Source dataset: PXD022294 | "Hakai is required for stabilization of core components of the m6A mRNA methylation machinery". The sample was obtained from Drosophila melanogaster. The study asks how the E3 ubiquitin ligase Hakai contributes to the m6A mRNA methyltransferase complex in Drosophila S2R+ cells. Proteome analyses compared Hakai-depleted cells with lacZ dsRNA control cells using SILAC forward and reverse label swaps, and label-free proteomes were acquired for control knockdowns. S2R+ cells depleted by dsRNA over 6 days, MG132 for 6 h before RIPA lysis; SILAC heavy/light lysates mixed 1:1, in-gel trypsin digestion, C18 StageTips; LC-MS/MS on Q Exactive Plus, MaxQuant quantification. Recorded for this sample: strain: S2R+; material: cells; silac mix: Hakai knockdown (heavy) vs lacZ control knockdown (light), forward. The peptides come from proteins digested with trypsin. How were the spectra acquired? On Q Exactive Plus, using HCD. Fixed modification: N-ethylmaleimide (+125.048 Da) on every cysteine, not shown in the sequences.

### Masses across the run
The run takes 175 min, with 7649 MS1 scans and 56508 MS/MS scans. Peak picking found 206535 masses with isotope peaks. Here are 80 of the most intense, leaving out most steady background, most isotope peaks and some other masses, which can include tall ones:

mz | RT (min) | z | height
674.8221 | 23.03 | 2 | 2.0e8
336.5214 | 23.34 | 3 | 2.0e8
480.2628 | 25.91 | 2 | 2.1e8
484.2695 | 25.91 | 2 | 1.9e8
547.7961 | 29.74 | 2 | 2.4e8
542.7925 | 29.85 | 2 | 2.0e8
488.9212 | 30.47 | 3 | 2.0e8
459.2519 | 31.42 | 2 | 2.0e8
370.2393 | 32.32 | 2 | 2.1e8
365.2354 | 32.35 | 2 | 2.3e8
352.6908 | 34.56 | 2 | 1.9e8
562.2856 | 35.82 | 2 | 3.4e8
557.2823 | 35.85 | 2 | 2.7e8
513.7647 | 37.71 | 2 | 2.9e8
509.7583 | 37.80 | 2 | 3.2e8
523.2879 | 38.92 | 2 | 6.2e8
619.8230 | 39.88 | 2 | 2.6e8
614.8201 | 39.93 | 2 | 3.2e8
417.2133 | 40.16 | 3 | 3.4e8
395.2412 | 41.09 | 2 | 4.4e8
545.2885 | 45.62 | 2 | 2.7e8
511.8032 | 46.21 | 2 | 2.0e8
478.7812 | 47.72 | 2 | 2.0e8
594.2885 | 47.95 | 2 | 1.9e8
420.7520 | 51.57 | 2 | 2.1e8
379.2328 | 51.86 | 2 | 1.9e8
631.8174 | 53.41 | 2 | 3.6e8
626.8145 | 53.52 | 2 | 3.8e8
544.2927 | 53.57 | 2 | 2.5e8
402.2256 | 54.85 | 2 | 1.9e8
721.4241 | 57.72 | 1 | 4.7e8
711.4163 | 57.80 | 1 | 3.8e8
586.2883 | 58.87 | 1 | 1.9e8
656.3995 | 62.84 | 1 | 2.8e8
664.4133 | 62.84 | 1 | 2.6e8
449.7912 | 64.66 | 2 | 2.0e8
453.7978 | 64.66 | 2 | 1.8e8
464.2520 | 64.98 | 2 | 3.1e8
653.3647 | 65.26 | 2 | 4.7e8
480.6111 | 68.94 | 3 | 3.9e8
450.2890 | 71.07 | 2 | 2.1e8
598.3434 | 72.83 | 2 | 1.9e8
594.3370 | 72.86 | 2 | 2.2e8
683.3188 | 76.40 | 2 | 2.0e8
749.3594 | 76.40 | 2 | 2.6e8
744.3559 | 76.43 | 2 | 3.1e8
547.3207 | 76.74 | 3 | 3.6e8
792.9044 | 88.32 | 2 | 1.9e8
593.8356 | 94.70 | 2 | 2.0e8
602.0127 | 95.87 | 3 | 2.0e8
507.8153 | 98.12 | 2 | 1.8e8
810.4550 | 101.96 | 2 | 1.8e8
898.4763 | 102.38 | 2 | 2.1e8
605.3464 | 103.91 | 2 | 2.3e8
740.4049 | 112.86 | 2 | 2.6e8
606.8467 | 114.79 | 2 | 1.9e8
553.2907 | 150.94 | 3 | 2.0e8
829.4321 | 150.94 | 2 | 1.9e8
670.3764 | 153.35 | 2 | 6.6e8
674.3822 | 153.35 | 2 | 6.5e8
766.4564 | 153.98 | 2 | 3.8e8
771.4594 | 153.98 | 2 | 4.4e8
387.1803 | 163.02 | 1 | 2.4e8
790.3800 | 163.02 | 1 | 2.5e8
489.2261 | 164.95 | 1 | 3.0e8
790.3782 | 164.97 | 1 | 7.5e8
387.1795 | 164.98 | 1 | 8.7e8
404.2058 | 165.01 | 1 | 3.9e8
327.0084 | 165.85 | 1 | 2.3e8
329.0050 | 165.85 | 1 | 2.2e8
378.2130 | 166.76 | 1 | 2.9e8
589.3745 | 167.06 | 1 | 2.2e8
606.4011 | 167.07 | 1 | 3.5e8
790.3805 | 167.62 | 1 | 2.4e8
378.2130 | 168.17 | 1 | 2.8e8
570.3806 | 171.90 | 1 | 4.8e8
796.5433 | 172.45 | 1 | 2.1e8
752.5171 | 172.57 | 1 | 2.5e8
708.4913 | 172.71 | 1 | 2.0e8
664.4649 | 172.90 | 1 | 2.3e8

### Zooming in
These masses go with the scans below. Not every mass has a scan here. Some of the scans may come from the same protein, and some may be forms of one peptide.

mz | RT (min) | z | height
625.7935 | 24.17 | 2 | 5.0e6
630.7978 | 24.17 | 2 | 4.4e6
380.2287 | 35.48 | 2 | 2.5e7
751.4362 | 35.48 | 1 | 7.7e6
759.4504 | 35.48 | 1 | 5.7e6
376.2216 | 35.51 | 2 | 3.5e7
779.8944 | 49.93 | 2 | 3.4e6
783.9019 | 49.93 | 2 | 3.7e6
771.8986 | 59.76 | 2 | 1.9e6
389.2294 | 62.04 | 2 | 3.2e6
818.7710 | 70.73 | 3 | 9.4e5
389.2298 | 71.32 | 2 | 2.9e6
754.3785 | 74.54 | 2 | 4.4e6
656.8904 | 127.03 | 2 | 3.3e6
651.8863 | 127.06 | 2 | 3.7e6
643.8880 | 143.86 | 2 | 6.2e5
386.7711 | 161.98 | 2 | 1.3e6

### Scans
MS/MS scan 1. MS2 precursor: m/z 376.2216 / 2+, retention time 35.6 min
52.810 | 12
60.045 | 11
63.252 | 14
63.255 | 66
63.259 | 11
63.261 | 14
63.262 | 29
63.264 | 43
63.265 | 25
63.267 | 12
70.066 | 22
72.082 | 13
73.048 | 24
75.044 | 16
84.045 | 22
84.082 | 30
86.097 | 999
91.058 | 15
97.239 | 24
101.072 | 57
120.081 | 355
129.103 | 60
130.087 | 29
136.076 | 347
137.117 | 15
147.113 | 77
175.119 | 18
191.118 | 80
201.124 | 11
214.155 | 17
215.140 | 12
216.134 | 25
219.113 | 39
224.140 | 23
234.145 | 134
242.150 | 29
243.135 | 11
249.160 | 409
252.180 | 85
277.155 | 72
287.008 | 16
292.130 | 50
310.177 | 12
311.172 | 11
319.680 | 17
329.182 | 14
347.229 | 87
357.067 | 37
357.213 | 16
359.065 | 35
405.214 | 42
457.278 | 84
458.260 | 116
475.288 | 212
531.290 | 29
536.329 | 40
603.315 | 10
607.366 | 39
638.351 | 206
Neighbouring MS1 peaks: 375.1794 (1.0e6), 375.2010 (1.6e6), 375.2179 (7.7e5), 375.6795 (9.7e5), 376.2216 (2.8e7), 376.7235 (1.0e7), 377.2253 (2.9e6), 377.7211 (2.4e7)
Annotated peaks: immonium S = 60.045, immonium K-NH3 = 84.082, immonium L/I = 86.097, y1-H2O = 129.103, y1-NH3 = 130.087, immonium Y = 136.076, y1 = 147.113, int. IS = 201.124, y2-H2O = 216.134, y2 = 234.145, int. AGI = 242.150, a2 = 249.160, b2 = 277.155, int. YAG = 292.130, y6^2 = 319.680, int. AGIS = 329.182, y3 = 347.229, b4 = 405.214, y5-H2O = 457.278, y5-NH3 = 458.260, y5 = 475.288, y6 = 638.351
Peptide: LYAGISK (95%)
From: Juvenile hormone binding protein 15 (Jhbp15, Q9VDF6)

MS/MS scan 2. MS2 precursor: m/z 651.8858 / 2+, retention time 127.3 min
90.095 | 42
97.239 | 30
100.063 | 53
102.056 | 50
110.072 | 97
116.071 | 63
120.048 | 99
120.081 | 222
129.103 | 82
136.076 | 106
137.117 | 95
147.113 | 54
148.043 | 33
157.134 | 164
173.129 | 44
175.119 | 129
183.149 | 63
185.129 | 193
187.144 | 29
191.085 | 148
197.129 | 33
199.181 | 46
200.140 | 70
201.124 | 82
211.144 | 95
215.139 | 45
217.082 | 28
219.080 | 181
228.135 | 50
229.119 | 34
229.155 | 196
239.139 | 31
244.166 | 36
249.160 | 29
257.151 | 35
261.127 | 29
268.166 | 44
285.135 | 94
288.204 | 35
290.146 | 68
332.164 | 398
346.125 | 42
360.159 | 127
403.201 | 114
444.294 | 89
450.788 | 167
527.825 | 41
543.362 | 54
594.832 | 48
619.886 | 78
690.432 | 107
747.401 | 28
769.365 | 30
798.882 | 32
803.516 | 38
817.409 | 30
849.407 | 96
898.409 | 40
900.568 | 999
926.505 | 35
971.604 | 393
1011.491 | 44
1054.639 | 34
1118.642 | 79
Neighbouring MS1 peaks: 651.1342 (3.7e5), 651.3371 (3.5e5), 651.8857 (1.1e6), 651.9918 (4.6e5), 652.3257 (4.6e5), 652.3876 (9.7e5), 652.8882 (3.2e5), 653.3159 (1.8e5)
Annotated peaks: immonium F = 120.081, a2 = 157.134, y1 = 175.119, int. PI-CO = 183.149, b2 = 185.129, int. M(ox)A-CO = 191.085, int. PI = 211.144, int. M(ox)A = 219.080, int. LM(ox) = 261.127, b3-CH4SO = 268.166, y2 = 288.204, b3 = 332.164, b4 = 403.201, y4 = 444.294, y8^2 = 450.788, y5 = 543.362, parent-CH4SO^2 = 619.886, y6 = 690.432, y7 = 803.516, y8 = 900.568, y9 = 971.604, y10-CH4SO = 1054.639, y10 = 1118.642
Peptide: ALM(ox)APIFVGVIR (99%)
From: Conserved oligomeric Golgi complex subunit 8 (Cog8, Q9VKH0)

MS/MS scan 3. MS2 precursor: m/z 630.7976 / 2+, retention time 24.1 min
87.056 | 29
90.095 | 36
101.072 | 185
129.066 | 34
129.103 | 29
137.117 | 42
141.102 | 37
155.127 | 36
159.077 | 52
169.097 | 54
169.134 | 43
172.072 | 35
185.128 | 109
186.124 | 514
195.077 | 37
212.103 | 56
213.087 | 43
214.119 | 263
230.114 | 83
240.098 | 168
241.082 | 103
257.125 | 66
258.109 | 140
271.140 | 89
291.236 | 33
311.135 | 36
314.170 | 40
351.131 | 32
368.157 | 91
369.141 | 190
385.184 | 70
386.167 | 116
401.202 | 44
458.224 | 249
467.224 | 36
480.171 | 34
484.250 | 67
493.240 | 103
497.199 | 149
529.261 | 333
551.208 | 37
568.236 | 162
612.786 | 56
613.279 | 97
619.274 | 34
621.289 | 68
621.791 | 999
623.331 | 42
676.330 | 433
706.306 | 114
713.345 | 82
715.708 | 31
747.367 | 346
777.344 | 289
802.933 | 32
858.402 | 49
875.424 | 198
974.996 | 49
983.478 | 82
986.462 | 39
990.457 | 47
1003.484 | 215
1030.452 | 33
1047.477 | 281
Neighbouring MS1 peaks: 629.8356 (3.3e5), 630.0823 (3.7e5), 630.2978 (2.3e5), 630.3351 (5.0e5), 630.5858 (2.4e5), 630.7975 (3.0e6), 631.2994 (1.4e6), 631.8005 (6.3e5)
Annotated peaks: a1 = 101.072, int. AG = 129.066, y1 = 185.128, a2 = 230.114, b2-H2O = 240.098, b2-NH3 = 241.082, int. QQ = 257.125, b2 = 258.109, y2 = 314.170, b3-H2O = 368.157, b3-NH3 = 369.141, b3 = 386.167, y3 = 401.202, y4 = 458.224, y9-H2O^2 = 493.240, b4-NH3 = 497.199, y5 = 529.261, b5-NH3 = 568.236, parent-H2O^2 = 621.791, y6 = 676.330, y7 = 747.367, y8-NH3 = 858.402, y8 = 875.424, y9-NH3 = 986.462, y9 = 1003.484
Peptide: QEQQAFAGSER(+10) (99%)
From: Conserved oligomeric Golgi complex subunit 8 (Cog8, Q9VKH0)

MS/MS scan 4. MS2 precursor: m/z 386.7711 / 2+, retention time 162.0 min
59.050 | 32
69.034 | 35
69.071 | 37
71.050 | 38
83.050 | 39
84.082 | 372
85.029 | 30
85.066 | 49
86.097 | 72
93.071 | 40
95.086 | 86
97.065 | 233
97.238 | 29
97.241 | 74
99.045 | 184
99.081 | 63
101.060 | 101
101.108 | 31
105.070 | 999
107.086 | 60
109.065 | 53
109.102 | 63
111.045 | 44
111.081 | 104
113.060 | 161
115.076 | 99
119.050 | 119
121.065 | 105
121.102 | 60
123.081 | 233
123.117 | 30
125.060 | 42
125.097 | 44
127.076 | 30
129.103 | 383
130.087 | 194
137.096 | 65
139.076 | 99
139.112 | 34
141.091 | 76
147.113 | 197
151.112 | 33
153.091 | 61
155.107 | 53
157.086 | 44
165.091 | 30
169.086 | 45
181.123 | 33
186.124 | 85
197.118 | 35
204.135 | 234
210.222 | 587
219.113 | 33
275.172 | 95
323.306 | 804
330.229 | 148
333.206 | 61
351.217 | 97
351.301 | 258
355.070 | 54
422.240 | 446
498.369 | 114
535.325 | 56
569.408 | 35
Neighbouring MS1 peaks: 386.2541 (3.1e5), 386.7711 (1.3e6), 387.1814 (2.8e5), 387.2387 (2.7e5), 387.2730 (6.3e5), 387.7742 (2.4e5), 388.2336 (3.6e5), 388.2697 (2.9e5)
Annotated peaks: none
Peptide: unidentified

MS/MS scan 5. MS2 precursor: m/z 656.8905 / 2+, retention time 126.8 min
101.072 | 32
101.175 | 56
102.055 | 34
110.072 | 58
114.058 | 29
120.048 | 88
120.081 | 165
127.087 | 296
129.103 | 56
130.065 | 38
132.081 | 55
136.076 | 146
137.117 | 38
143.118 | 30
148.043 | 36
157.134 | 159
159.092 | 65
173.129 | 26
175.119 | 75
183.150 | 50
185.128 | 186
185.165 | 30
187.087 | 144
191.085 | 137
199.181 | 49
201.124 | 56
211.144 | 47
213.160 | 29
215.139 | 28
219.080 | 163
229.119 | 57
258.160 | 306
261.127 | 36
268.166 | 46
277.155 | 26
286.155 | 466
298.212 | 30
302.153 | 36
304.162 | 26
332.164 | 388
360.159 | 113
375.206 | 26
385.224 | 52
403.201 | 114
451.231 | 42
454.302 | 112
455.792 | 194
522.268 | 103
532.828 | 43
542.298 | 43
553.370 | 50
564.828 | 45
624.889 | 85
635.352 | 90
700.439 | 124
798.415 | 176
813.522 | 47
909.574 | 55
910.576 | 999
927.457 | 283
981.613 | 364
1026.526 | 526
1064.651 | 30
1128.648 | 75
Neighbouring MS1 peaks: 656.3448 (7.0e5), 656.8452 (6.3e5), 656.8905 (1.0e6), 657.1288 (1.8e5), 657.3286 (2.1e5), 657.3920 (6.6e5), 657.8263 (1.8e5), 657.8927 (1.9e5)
Compared with scan 2, this peptide measures about 10.01 Da heavier. Shared peaks include that scan's b2, b3 and b4. Shifted by that mass: scan 2's y2 to 298.212, y4 to 454.302, y5 to 553.370, y6 to 700.439, y7 to 813.522.
Annotated peaks: immonium F = 120.081, a2 = 157.134, int. PI-CO = 183.150, b2 = 185.128, int. VI-CO = 185.165, int. M(ox)A-CO = 191.085, int. PI = 211.144, int. VI = 213.160, int. M(ox)A = 219.080, int. LM(ox) = 261.127, b3-CH4SO = 268.166, y2 = 298.212, b3 = 332.164, a4 = 375.206, b4 = 403.201, y4 = 454.302, y8^2 = 455.792, y10-CH4SO^2 = 532.828, y5 = 553.370, y10^2 = 564.828, parent-CH4SO^2 = 624.889, y6 = 700.439, y7 = 813.522, y8 = 910.576, y9 = 981.613, y10-CH4SO = 1064.651, b11 = 1128.648
Peptide: ALM(ox)APIFVGVIR(+10) (99%)
From: Conserved oligomeric Golgi complex subunit 8 (Cog8, Q9VKH0)

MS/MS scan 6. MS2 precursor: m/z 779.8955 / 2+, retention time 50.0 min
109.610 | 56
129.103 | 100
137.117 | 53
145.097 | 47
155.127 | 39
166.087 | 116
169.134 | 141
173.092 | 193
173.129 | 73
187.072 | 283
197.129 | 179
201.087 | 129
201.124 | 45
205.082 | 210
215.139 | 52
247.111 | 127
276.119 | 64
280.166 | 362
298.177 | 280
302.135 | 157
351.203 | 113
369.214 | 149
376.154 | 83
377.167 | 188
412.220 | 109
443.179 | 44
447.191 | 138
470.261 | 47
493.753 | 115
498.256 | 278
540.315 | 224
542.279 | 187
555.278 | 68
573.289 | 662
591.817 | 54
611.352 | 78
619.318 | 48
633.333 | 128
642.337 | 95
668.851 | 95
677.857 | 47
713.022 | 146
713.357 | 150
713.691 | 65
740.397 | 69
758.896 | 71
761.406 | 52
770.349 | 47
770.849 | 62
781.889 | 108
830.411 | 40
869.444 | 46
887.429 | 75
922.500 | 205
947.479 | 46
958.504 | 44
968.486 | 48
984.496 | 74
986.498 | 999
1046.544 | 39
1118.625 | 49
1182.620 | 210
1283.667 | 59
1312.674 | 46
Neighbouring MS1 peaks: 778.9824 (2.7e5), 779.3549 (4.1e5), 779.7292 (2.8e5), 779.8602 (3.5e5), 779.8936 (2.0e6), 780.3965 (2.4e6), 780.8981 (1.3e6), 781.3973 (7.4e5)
Annotated peaks: int. TA-CO = 145.097, int. VP-CO = 169.134, int. TA = 173.092, int. VT-CO = 173.129, y2-H2O = 187.072, int. VP = 197.129, int. EA = 201.087, int. VT = 201.124, y2 = 205.082, b2 = 247.111, y3 = 276.119, int. PVT-H2O = 280.166, int. PVT = 298.177, int. TAE = 302.135, int. PVTA = 369.214, b3 = 376.154, y4 = 377.167, int. PSAGV = 412.220, b4 = 447.191, b10^2 = 493.753, int. PVTAE = 498.256, b11^2 = 542.279, y6-H2O = 555.278, y6 = 573.289, b12^2 = 591.817, b13-H2O^2 = 633.333, b13^2 = 642.337, b14-H2O^2 = 668.851, b14^2 = 677.857, b8 = 830.411, y10-H2O = 869.444, b9 = 887.429, b10-CH4SO = 922.500, a10 = 958.504, b10-H2O = 968.486, y11 = 984.496, b10 = 986.498, b12-CH4SO = 1118.625, b12 = 1182.620, b13 = 1283.667, y14 = 1312.674
Peptide: VM(ox)EAKPSAGVPVTAEG (99%)
From: Conserved oligomeric Golgi complex subunit 8 (Cog8, Q9VKH0)

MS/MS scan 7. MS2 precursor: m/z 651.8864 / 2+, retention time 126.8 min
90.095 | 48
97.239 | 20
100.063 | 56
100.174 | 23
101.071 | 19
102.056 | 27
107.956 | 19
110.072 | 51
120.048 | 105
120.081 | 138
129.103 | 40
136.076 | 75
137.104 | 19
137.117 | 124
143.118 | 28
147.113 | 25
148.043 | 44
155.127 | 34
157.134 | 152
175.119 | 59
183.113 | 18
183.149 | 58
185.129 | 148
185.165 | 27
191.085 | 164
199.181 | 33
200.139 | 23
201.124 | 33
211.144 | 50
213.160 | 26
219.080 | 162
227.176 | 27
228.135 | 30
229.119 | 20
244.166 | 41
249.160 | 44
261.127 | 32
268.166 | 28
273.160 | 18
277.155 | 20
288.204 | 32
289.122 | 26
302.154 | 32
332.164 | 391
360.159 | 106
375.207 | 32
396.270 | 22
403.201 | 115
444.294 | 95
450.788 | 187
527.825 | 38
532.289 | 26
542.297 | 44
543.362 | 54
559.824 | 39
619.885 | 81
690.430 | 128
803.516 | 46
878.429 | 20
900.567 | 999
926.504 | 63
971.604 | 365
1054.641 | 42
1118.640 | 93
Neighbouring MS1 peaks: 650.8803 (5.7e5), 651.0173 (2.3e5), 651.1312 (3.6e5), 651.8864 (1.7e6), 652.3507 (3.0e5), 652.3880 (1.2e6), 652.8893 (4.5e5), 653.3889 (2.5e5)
The same precursor as scan 2 and at about the same time. Shared peaks include that scan's y4, y5, y6, y7, y8, y8^2, y9 and y10.
Annotated peaks: immonium F = 120.081, a2 = 157.134, y1 = 175.119, int. PI-CO = 183.149, b2 = 185.129, int. VI-CO = 185.165, int. M(ox)A-CO = 191.085, int. PI = 211.144, int. VI = 213.160, int. M(ox)A = 219.080, int. LM(ox) = 261.127, b3-CH4SO = 268.166, y2 = 288.204, b3 = 332.164, a4 = 375.207, b4 = 403.201, y4 = 444.294, y8^2 = 450.788, y10-CH4SO^2 = 527.825, y5 = 543.362, y10^2 = 559.824, parent-CH4SO^2 = 619.885, y6 = 690.430, y7 = 803.516, y8 = 900.567, y9 = 971.604, y10-CH4SO = 1054.641, y10 = 1118.640
Peptide: ALM(ox)APIFVGVIR (99%)
From: Conserved oligomeric Golgi complex subunit 8 (Cog8, Q9VKH0)

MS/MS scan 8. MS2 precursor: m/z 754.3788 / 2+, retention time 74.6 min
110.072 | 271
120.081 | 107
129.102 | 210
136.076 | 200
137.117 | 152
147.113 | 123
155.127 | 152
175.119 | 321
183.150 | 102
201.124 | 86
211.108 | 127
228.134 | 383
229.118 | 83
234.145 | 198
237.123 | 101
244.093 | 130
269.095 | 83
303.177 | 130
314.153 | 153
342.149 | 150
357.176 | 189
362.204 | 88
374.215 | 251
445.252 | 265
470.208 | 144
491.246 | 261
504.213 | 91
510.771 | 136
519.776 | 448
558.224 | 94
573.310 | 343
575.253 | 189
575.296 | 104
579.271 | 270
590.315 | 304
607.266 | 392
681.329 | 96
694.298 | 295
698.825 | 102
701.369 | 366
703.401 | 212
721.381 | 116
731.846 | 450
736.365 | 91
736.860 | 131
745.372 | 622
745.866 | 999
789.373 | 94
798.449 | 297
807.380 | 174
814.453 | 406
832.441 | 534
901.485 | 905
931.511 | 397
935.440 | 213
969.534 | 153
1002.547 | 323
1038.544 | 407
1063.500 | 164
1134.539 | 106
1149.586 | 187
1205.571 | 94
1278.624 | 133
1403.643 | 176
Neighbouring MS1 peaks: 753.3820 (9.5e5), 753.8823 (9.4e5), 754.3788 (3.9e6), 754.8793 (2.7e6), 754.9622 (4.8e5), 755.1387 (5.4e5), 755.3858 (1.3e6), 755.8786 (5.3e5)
Annotated peaks: immonium H = 110.072, y1 = 175.119, int. SL = 201.124, y2 = 303.177, a2 = 314.153, b2 = 342.149, y3 = 374.215, y4 = 445.252, b3 = 470.208, y9-H2O^2 = 510.771, y9^2 = 519.776, y5 = 573.310, y10-NH3^2 = 575.296, a4 = 579.271, b4 = 607.266, b5 = 694.298, y6 = 701.369, parent-H2O^2 = 745.372, parent-NH3^2 = 745.866, b6-H2O = 789.373, b6 = 807.380, y7 = 814.453, y8 = 901.485, b7 = 935.440, y9 = 1038.544, b8 = 1063.500, b9 = 1134.539, y10-NH3 = 1149.586, b10 = 1205.571
Peptide: CLQHSLQQAAQR (99%)
From: Conserved oligomeric Golgi complex subunit 8 (Cog8, Q9VKH0)

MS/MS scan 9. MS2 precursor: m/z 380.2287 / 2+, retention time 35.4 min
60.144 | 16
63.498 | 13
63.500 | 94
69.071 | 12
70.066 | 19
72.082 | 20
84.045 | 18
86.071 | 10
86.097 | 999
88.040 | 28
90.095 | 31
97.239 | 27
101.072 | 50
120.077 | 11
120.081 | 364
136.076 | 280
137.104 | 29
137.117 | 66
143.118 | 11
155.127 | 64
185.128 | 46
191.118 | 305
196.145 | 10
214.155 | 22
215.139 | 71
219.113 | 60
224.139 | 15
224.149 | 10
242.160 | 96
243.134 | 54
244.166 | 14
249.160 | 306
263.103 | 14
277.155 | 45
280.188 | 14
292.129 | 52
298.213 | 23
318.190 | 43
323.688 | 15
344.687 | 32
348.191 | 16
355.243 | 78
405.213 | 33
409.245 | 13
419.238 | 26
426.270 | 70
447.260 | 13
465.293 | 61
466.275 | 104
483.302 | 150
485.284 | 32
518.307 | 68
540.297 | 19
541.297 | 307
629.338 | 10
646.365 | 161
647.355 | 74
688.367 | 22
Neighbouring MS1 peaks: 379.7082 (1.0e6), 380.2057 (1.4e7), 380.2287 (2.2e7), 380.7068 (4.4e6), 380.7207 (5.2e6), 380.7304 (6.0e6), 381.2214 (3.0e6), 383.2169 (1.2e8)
Compared with scan 1, this peptide measures about 8.01 Da heavier. Recurring here: that scan's b2 and b4. Shifted by that mass: scan 1's y1 to 155.127, y2 to 242.160, y3 to 355.243, y5 to 483.302, y6 to 646.365.
Annotated peaks: immonium L/I = 86.097, immonium Y = 136.076, y1-H2O = 137.117, y1 = 155.127, y2-H2O = 224.149, y2 = 242.160, a2 = 249.160, b2 = 277.155, int. YAG = 292.129, y6^2 = 323.688, b3 = 348.191, y3 = 355.243, b4 = 405.213, y5-H2O = 465.293, y5-NH3 = 466.275, y5 = 483.302, y6-NH3 = 629.338, y6 = 646.365
Peptide: LYAGISK(+8) (99%)
From: Juvenile hormone binding protein 15 (Jhbp15, Q9VDF6)

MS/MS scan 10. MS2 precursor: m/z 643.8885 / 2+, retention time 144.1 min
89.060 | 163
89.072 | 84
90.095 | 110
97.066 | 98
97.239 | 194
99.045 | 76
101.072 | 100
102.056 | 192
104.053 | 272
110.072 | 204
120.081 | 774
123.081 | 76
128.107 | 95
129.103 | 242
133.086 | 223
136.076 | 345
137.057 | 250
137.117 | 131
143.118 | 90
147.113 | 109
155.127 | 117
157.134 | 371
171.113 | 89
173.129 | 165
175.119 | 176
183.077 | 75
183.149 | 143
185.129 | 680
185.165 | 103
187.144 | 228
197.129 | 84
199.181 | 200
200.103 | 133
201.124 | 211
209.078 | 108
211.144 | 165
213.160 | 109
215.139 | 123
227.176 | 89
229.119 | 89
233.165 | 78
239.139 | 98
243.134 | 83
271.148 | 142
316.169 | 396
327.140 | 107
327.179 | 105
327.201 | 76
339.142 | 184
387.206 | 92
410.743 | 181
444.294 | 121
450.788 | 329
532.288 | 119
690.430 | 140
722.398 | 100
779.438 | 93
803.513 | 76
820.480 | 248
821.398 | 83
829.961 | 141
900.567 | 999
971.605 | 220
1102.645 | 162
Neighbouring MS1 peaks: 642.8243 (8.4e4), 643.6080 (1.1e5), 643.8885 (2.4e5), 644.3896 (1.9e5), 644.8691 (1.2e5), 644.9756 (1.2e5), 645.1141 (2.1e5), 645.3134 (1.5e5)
Against scan 2, this peptide measures about 15.99 Da lighter. The peaks in common include that scan's b2, y1, y4, y6, y7, y8, y8^2 and y9. Shifted by that mass: scan 2's b3 to 316.169, b4 to 387.206, y10 to 1102.645.
Annotated peaks: immonium M = 104.053, immonium F = 120.081, a2 = 157.134, y1 = 175.119, int. PI-CO = 183.149, b2 = 185.129, int. VI-CO = 185.165, int. PI = 211.144, int. VI = 213.160, b3 = 316.169, b4 = 387.206, y4 = 444.294, y8^2 = 450.788, y6 = 690.430, y7 = 803.513, y8 = 900.567, y9 = 971.605, y10 = 1102.645
Peptide: ALMAPIFVGVIR (99%)
From: Conserved oligomeric Golgi complex subunit 8 (Cog8, Q9VKH0)

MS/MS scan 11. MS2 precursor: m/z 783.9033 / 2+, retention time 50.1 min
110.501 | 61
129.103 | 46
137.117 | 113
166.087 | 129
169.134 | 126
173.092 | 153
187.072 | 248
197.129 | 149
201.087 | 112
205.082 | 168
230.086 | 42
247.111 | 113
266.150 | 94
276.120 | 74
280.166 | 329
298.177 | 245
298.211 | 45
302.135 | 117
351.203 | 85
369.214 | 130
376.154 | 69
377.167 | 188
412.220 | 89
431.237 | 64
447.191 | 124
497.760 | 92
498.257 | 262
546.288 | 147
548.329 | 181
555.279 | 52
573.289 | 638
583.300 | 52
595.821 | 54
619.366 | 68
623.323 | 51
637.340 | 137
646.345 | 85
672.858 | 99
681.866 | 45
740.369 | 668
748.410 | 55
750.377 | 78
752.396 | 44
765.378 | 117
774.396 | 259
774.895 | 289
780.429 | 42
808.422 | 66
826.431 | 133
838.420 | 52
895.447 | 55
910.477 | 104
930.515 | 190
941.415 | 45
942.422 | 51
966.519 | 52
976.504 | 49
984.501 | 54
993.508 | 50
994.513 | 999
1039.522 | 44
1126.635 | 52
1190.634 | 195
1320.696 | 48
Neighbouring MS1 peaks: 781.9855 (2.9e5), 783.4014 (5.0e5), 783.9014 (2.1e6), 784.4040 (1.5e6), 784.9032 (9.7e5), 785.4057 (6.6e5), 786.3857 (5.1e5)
Compared with scan 6, the neutral mass is about 8.02 Da heavier. Recurring here: scan 6's b2, b3, b4, y2, y3, y4, y6 and y11. Moved by the same mass, divided by the ion's charge: that scan's b8 to 838.420, b9 to 895.447, b10 to 994.513, b10^2 to 497.760, b11^2 to 546.288.
Annotated peaks: int. VP-CO = 169.134, int. TA = 173.092, y2-H2O = 187.072, int. VP = 197.129, int. EA = 201.087, y2 = 205.082, b2 = 247.111, y3 = 276.120, int. PVT-H2O = 280.166, int. PVT = 298.177, int. TAE = 302.135, int. PVTA = 369.214, b3 = 376.154, y4 = 377.167, int. PSAGV = 412.220, b4 = 447.191, b10^2 = 497.760, int. PVTAE = 498.257, b11^2 = 546.288, y6-H2O = 555.279, y6 = 573.289, b5 = 583.300, b12^2 = 595.821, b13-H2O^2 = 637.340, b13^2 = 646.345, b14-H2O^2 = 672.858, b14^2 = 681.866, parent-H2O^2 = 774.895, b8 = 838.420, b9 = 895.447, b10-CH4SO = 930.515, a10 = 966.519, b10-H2O = 976.504, y11 = 984.501, b10 = 994.513, b12-CH4SO = 1126.635, b12 = 1190.634, y14 = 1320.696
Peptide: VM(ox)EAK(+8)PSAGVPVTAEG (99%)
From: Conserved oligomeric Golgi complex subunit 8 (Cog8, Q9VKH0)

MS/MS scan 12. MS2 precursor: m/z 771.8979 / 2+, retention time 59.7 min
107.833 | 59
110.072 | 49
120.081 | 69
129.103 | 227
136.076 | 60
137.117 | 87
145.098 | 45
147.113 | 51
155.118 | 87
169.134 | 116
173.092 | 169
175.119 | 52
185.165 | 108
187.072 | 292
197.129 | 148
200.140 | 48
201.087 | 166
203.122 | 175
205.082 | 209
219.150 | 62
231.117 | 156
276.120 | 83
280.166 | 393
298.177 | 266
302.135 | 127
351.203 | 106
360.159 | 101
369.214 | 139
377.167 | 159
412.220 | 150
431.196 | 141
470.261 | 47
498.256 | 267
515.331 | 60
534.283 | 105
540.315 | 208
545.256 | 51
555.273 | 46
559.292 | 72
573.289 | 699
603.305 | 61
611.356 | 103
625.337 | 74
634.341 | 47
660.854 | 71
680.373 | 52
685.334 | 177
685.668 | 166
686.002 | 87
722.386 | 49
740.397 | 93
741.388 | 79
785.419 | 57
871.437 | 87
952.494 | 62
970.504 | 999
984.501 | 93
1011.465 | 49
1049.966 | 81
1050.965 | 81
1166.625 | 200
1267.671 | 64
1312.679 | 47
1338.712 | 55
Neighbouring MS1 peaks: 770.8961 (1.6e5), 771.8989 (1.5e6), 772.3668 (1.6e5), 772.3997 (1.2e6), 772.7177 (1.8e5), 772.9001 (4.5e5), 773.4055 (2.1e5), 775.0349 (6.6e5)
Relative to scan 6, this peptide measures about 16.00 Da lighter. Shared peaks include scan 6's y2, y3, y4, y6, y11 and y14. Shifted by that mass: scan 6's b2 to 231.117, b3 to 360.159, b4 to 431.196, b9 to 871.437, b10 to 970.504.
Annotated peaks: int. TA-CO = 145.098, int. VP-CO = 169.134, int. TA = 173.092, y2-H2O = 187.072, int. VP = 197.129, int. AK = 200.140, int. EA = 201.087, a2 = 203.122, y2 = 205.082, b2 = 231.117, y3 = 276.120, int. PVT-H2O = 280.166, int. PVT = 298.177, int. TAE = 302.135, b3 = 360.159, int. PVTA = 369.214, y4 = 377.167, int. PSAGV = 412.220, b4 = 431.196, int. PVTAE = 498.256, b11^2 = 534.283, y6-H2O = 555.273, b5 = 559.292, y6 = 573.289, b13-H2O^2 = 625.337, b13^2 = 634.341, b14-H2O^2 = 660.854, b9 = 871.437, b10-H2O = 952.494, b10 = 970.504, y11 = 984.501, b12 = 1166.625, b13 = 1267.671, y14 = 1312.679, b14 = 1338.712
Peptide: VMEAKPSAGVPVTAEG (99%)
From: Conserved oligomeric Golgi complex subunit 8 (Cog8, Q9VKH0)

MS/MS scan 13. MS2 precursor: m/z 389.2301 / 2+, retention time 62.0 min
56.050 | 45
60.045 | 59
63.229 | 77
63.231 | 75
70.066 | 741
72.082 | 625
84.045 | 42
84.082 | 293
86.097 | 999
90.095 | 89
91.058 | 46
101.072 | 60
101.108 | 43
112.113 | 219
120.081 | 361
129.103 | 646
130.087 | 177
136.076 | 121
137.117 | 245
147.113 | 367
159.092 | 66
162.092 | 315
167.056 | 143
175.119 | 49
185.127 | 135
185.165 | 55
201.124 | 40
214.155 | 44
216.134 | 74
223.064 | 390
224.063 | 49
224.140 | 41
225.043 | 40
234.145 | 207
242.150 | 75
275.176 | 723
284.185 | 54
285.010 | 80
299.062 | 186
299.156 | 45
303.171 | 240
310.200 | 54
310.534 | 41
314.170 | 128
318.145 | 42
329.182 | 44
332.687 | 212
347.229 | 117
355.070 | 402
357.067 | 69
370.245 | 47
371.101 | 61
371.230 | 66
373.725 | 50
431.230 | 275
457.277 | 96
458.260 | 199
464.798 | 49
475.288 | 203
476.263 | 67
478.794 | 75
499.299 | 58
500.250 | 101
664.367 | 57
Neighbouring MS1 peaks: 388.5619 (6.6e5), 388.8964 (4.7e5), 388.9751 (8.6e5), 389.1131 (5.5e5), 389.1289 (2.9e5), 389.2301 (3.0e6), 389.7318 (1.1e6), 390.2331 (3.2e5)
Annotated peaks: none
Peptide: unidentified

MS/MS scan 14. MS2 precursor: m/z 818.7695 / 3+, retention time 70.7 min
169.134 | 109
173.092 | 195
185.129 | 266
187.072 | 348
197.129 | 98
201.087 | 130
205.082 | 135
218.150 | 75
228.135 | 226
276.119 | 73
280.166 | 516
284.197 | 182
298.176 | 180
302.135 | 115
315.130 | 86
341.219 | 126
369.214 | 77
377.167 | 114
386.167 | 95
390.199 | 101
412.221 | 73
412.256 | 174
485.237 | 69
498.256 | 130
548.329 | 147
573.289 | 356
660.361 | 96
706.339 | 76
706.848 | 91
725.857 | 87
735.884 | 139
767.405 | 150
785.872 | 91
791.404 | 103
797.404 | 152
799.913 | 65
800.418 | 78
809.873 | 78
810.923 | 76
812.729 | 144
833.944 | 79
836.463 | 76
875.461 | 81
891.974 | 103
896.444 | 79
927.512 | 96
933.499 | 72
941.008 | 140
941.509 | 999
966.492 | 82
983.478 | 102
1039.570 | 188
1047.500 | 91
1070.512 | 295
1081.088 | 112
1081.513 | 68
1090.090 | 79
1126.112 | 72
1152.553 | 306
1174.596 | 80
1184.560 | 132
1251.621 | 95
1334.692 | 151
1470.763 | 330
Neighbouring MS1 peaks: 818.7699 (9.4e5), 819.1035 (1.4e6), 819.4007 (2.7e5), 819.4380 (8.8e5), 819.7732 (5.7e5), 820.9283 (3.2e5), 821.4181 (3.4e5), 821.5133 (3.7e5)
Compared with scan 11, this peptide measures about 887.49 Da heavier. Shared peaks include that scan's y2, y3, y4 and y6. Moved by the same mass, divided by the ion's charge: scan 11's b4 to 1334.692 (b12 here), b10^2 to 941.509 (b18^2 here), b12^2 to 1039.570 (b20^2 here), b13^2 to 1090.090 (b21^2 here).
Annotated peaks: b2 = 185.129, y2-H2O = 187.072, y2 = 205.082, int. AGV = 228.135, y3 = 276.119, int. PVT-H2O = 280.166, b3 = 284.197, int. PVT = 298.176, int. TAE = 302.135, int. LVQ = 341.219, int. PVTA = 369.214, y4 = 377.167, int. PSAGV = 412.221, b4 = 412.256, int. PVTAE = 498.256, y6 = 573.289, y15-NH3^2 = 725.857, y9 = 800.418, b17^2 = 891.974, b18^2 = 941.509, y11-H2O = 966.492, b20^2 = 1039.570, b21-H2O^2 = 1081.088, b21^2 = 1090.090, b12 = 1334.692
Peptide: ALVQPQDK(+8)VM(ox)EAK(+8)PSAGVPVTAEG (90%)
From: Conserved oligomeric Golgi complex subunit 8 (Cog8, Q9VKH0)

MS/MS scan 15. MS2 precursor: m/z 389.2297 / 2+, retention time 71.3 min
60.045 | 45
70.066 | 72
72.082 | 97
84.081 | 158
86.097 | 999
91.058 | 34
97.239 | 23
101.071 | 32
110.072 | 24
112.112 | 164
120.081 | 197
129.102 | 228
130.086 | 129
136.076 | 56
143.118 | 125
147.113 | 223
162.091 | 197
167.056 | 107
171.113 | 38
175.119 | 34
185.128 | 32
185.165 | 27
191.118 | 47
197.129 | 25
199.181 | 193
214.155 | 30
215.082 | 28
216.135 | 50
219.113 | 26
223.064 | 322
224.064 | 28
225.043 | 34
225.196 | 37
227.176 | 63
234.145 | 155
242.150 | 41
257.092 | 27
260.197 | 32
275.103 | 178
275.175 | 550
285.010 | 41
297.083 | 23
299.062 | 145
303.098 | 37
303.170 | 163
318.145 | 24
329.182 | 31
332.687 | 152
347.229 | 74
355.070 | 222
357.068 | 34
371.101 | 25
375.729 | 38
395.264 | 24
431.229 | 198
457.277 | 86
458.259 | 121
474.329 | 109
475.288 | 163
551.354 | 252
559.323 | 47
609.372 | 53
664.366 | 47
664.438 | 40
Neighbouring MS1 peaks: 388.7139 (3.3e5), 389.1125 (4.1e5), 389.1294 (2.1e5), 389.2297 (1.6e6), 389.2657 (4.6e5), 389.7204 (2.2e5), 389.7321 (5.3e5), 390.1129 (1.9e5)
Annotated peaks: none
Peptide: no reliable match

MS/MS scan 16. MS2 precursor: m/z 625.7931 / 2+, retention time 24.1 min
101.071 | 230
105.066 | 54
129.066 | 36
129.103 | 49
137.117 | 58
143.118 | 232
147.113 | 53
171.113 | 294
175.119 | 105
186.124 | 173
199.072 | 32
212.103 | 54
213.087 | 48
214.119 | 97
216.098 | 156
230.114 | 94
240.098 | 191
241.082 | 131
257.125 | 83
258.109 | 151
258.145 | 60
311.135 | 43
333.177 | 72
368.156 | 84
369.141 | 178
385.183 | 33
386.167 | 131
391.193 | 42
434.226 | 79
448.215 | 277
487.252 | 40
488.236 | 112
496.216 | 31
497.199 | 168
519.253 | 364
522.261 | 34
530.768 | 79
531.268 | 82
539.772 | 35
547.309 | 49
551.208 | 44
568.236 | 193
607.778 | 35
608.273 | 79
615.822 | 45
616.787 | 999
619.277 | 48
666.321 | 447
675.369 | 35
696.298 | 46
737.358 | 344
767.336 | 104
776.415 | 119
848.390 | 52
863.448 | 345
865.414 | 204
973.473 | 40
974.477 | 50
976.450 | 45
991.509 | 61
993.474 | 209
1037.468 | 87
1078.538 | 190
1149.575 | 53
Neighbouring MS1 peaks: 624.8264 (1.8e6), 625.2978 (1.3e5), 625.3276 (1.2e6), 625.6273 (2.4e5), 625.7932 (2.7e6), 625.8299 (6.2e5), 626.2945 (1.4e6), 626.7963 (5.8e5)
Against scan 3, the neutral mass is about 10.01 Da lighter. Recurring here: scan 3's b2 and b3. Shifted by that mass: scan 3's y1 to 175.119, y3 to 391.193, y4 to 448.215, y5 to 519.253, y6 to 666.321.
Annotated peaks: a1 = 101.071, int. AG = 129.066, y1 = 175.119, int. AGS = 216.098, a2 = 230.114, b2-H2O = 240.098, b2-NH3 = 241.082, int. QQ = 257.125, b2 = 258.109, b3-H2O = 368.156, b3-NH3 = 369.141, b3 = 386.167, y3 = 391.193, y4 = 448.215, y9-H2O^2 = 488.236, b4-H2O = 496.216, b4-NH3 = 497.199, y5 = 519.253, b5-NH3 = 568.236, parent-H2O^2 = 616.787, y6 = 666.321, y7 = 737.358, y8-NH3 = 848.390, y8 = 865.414, y9-NH3 = 976.450, y9 = 993.474
Peptide: QEQQAFAGSER (99%)
From: Conserved oligomeric Golgi complex subunit 8 (Cog8, Q9VKH0)
Probably mixed in: VASQSTQLTGEK (2+, m/z 624.83): y1 = 147.113, b2 = 171.113, b3 = 258.145, y3 = 333.177, y4 = 434.226, y5 = 547.309, y6 = 675.369, y7 = 776.415, y8 = 863.448, y9 = 991.509, y10 = 1078.538, y11 = 1149.575

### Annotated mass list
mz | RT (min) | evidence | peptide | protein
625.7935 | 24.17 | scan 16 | QEQQAFAGSER | Cog8
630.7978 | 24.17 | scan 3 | QEQQAFAGSER(+10) | Cog8
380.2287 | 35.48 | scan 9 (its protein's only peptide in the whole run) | LYAGISK(+8) | Jhbp15 (rests on one peptide)
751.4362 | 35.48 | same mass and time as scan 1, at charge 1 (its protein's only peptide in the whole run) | LYAGISK | Jhbp15 (rests on one peptide)
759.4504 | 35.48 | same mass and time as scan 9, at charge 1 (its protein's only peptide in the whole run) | LYAGISK(+8) | Jhbp15 (rests on one peptide)
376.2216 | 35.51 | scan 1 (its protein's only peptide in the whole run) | LYAGISK | Jhbp15 (rests on one peptide)
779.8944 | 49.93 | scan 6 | VM(ox)EAKPSAGVPVTAEG | Cog8
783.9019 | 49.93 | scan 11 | VM(ox)EAK(+8)PSAGVPVTAEG | Cog8
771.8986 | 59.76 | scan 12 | VMEAKPSAGVPVTAEG | Cog8
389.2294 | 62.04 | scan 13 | no label | -
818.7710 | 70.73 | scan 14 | ALVQPQDK(+8)VM(ox)EAK(+8)PSAGVPVTAEG | Cog8
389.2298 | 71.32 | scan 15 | no label | -
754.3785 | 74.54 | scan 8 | CLQHSLQQAAQR | Cog8
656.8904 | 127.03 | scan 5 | ALM(ox)APIFVGVIR(+10) | Cog8
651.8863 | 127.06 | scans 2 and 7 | ALM(ox)APIFVGVIR | Cog8
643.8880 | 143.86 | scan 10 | ALMAPIFVGVIR | Cog8
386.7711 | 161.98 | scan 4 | no label | -

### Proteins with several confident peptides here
- Scans 2, 3, 5, 6, 7, 8, 10, 11, 12, 14 and 16: 5 peptides of Conserved oligomeric Golgi complex subunit 8 (Cog8, Q9VKH0). These scans cover residues 356-367, 452-463, 470-480 and 547-570 of its 570 residues.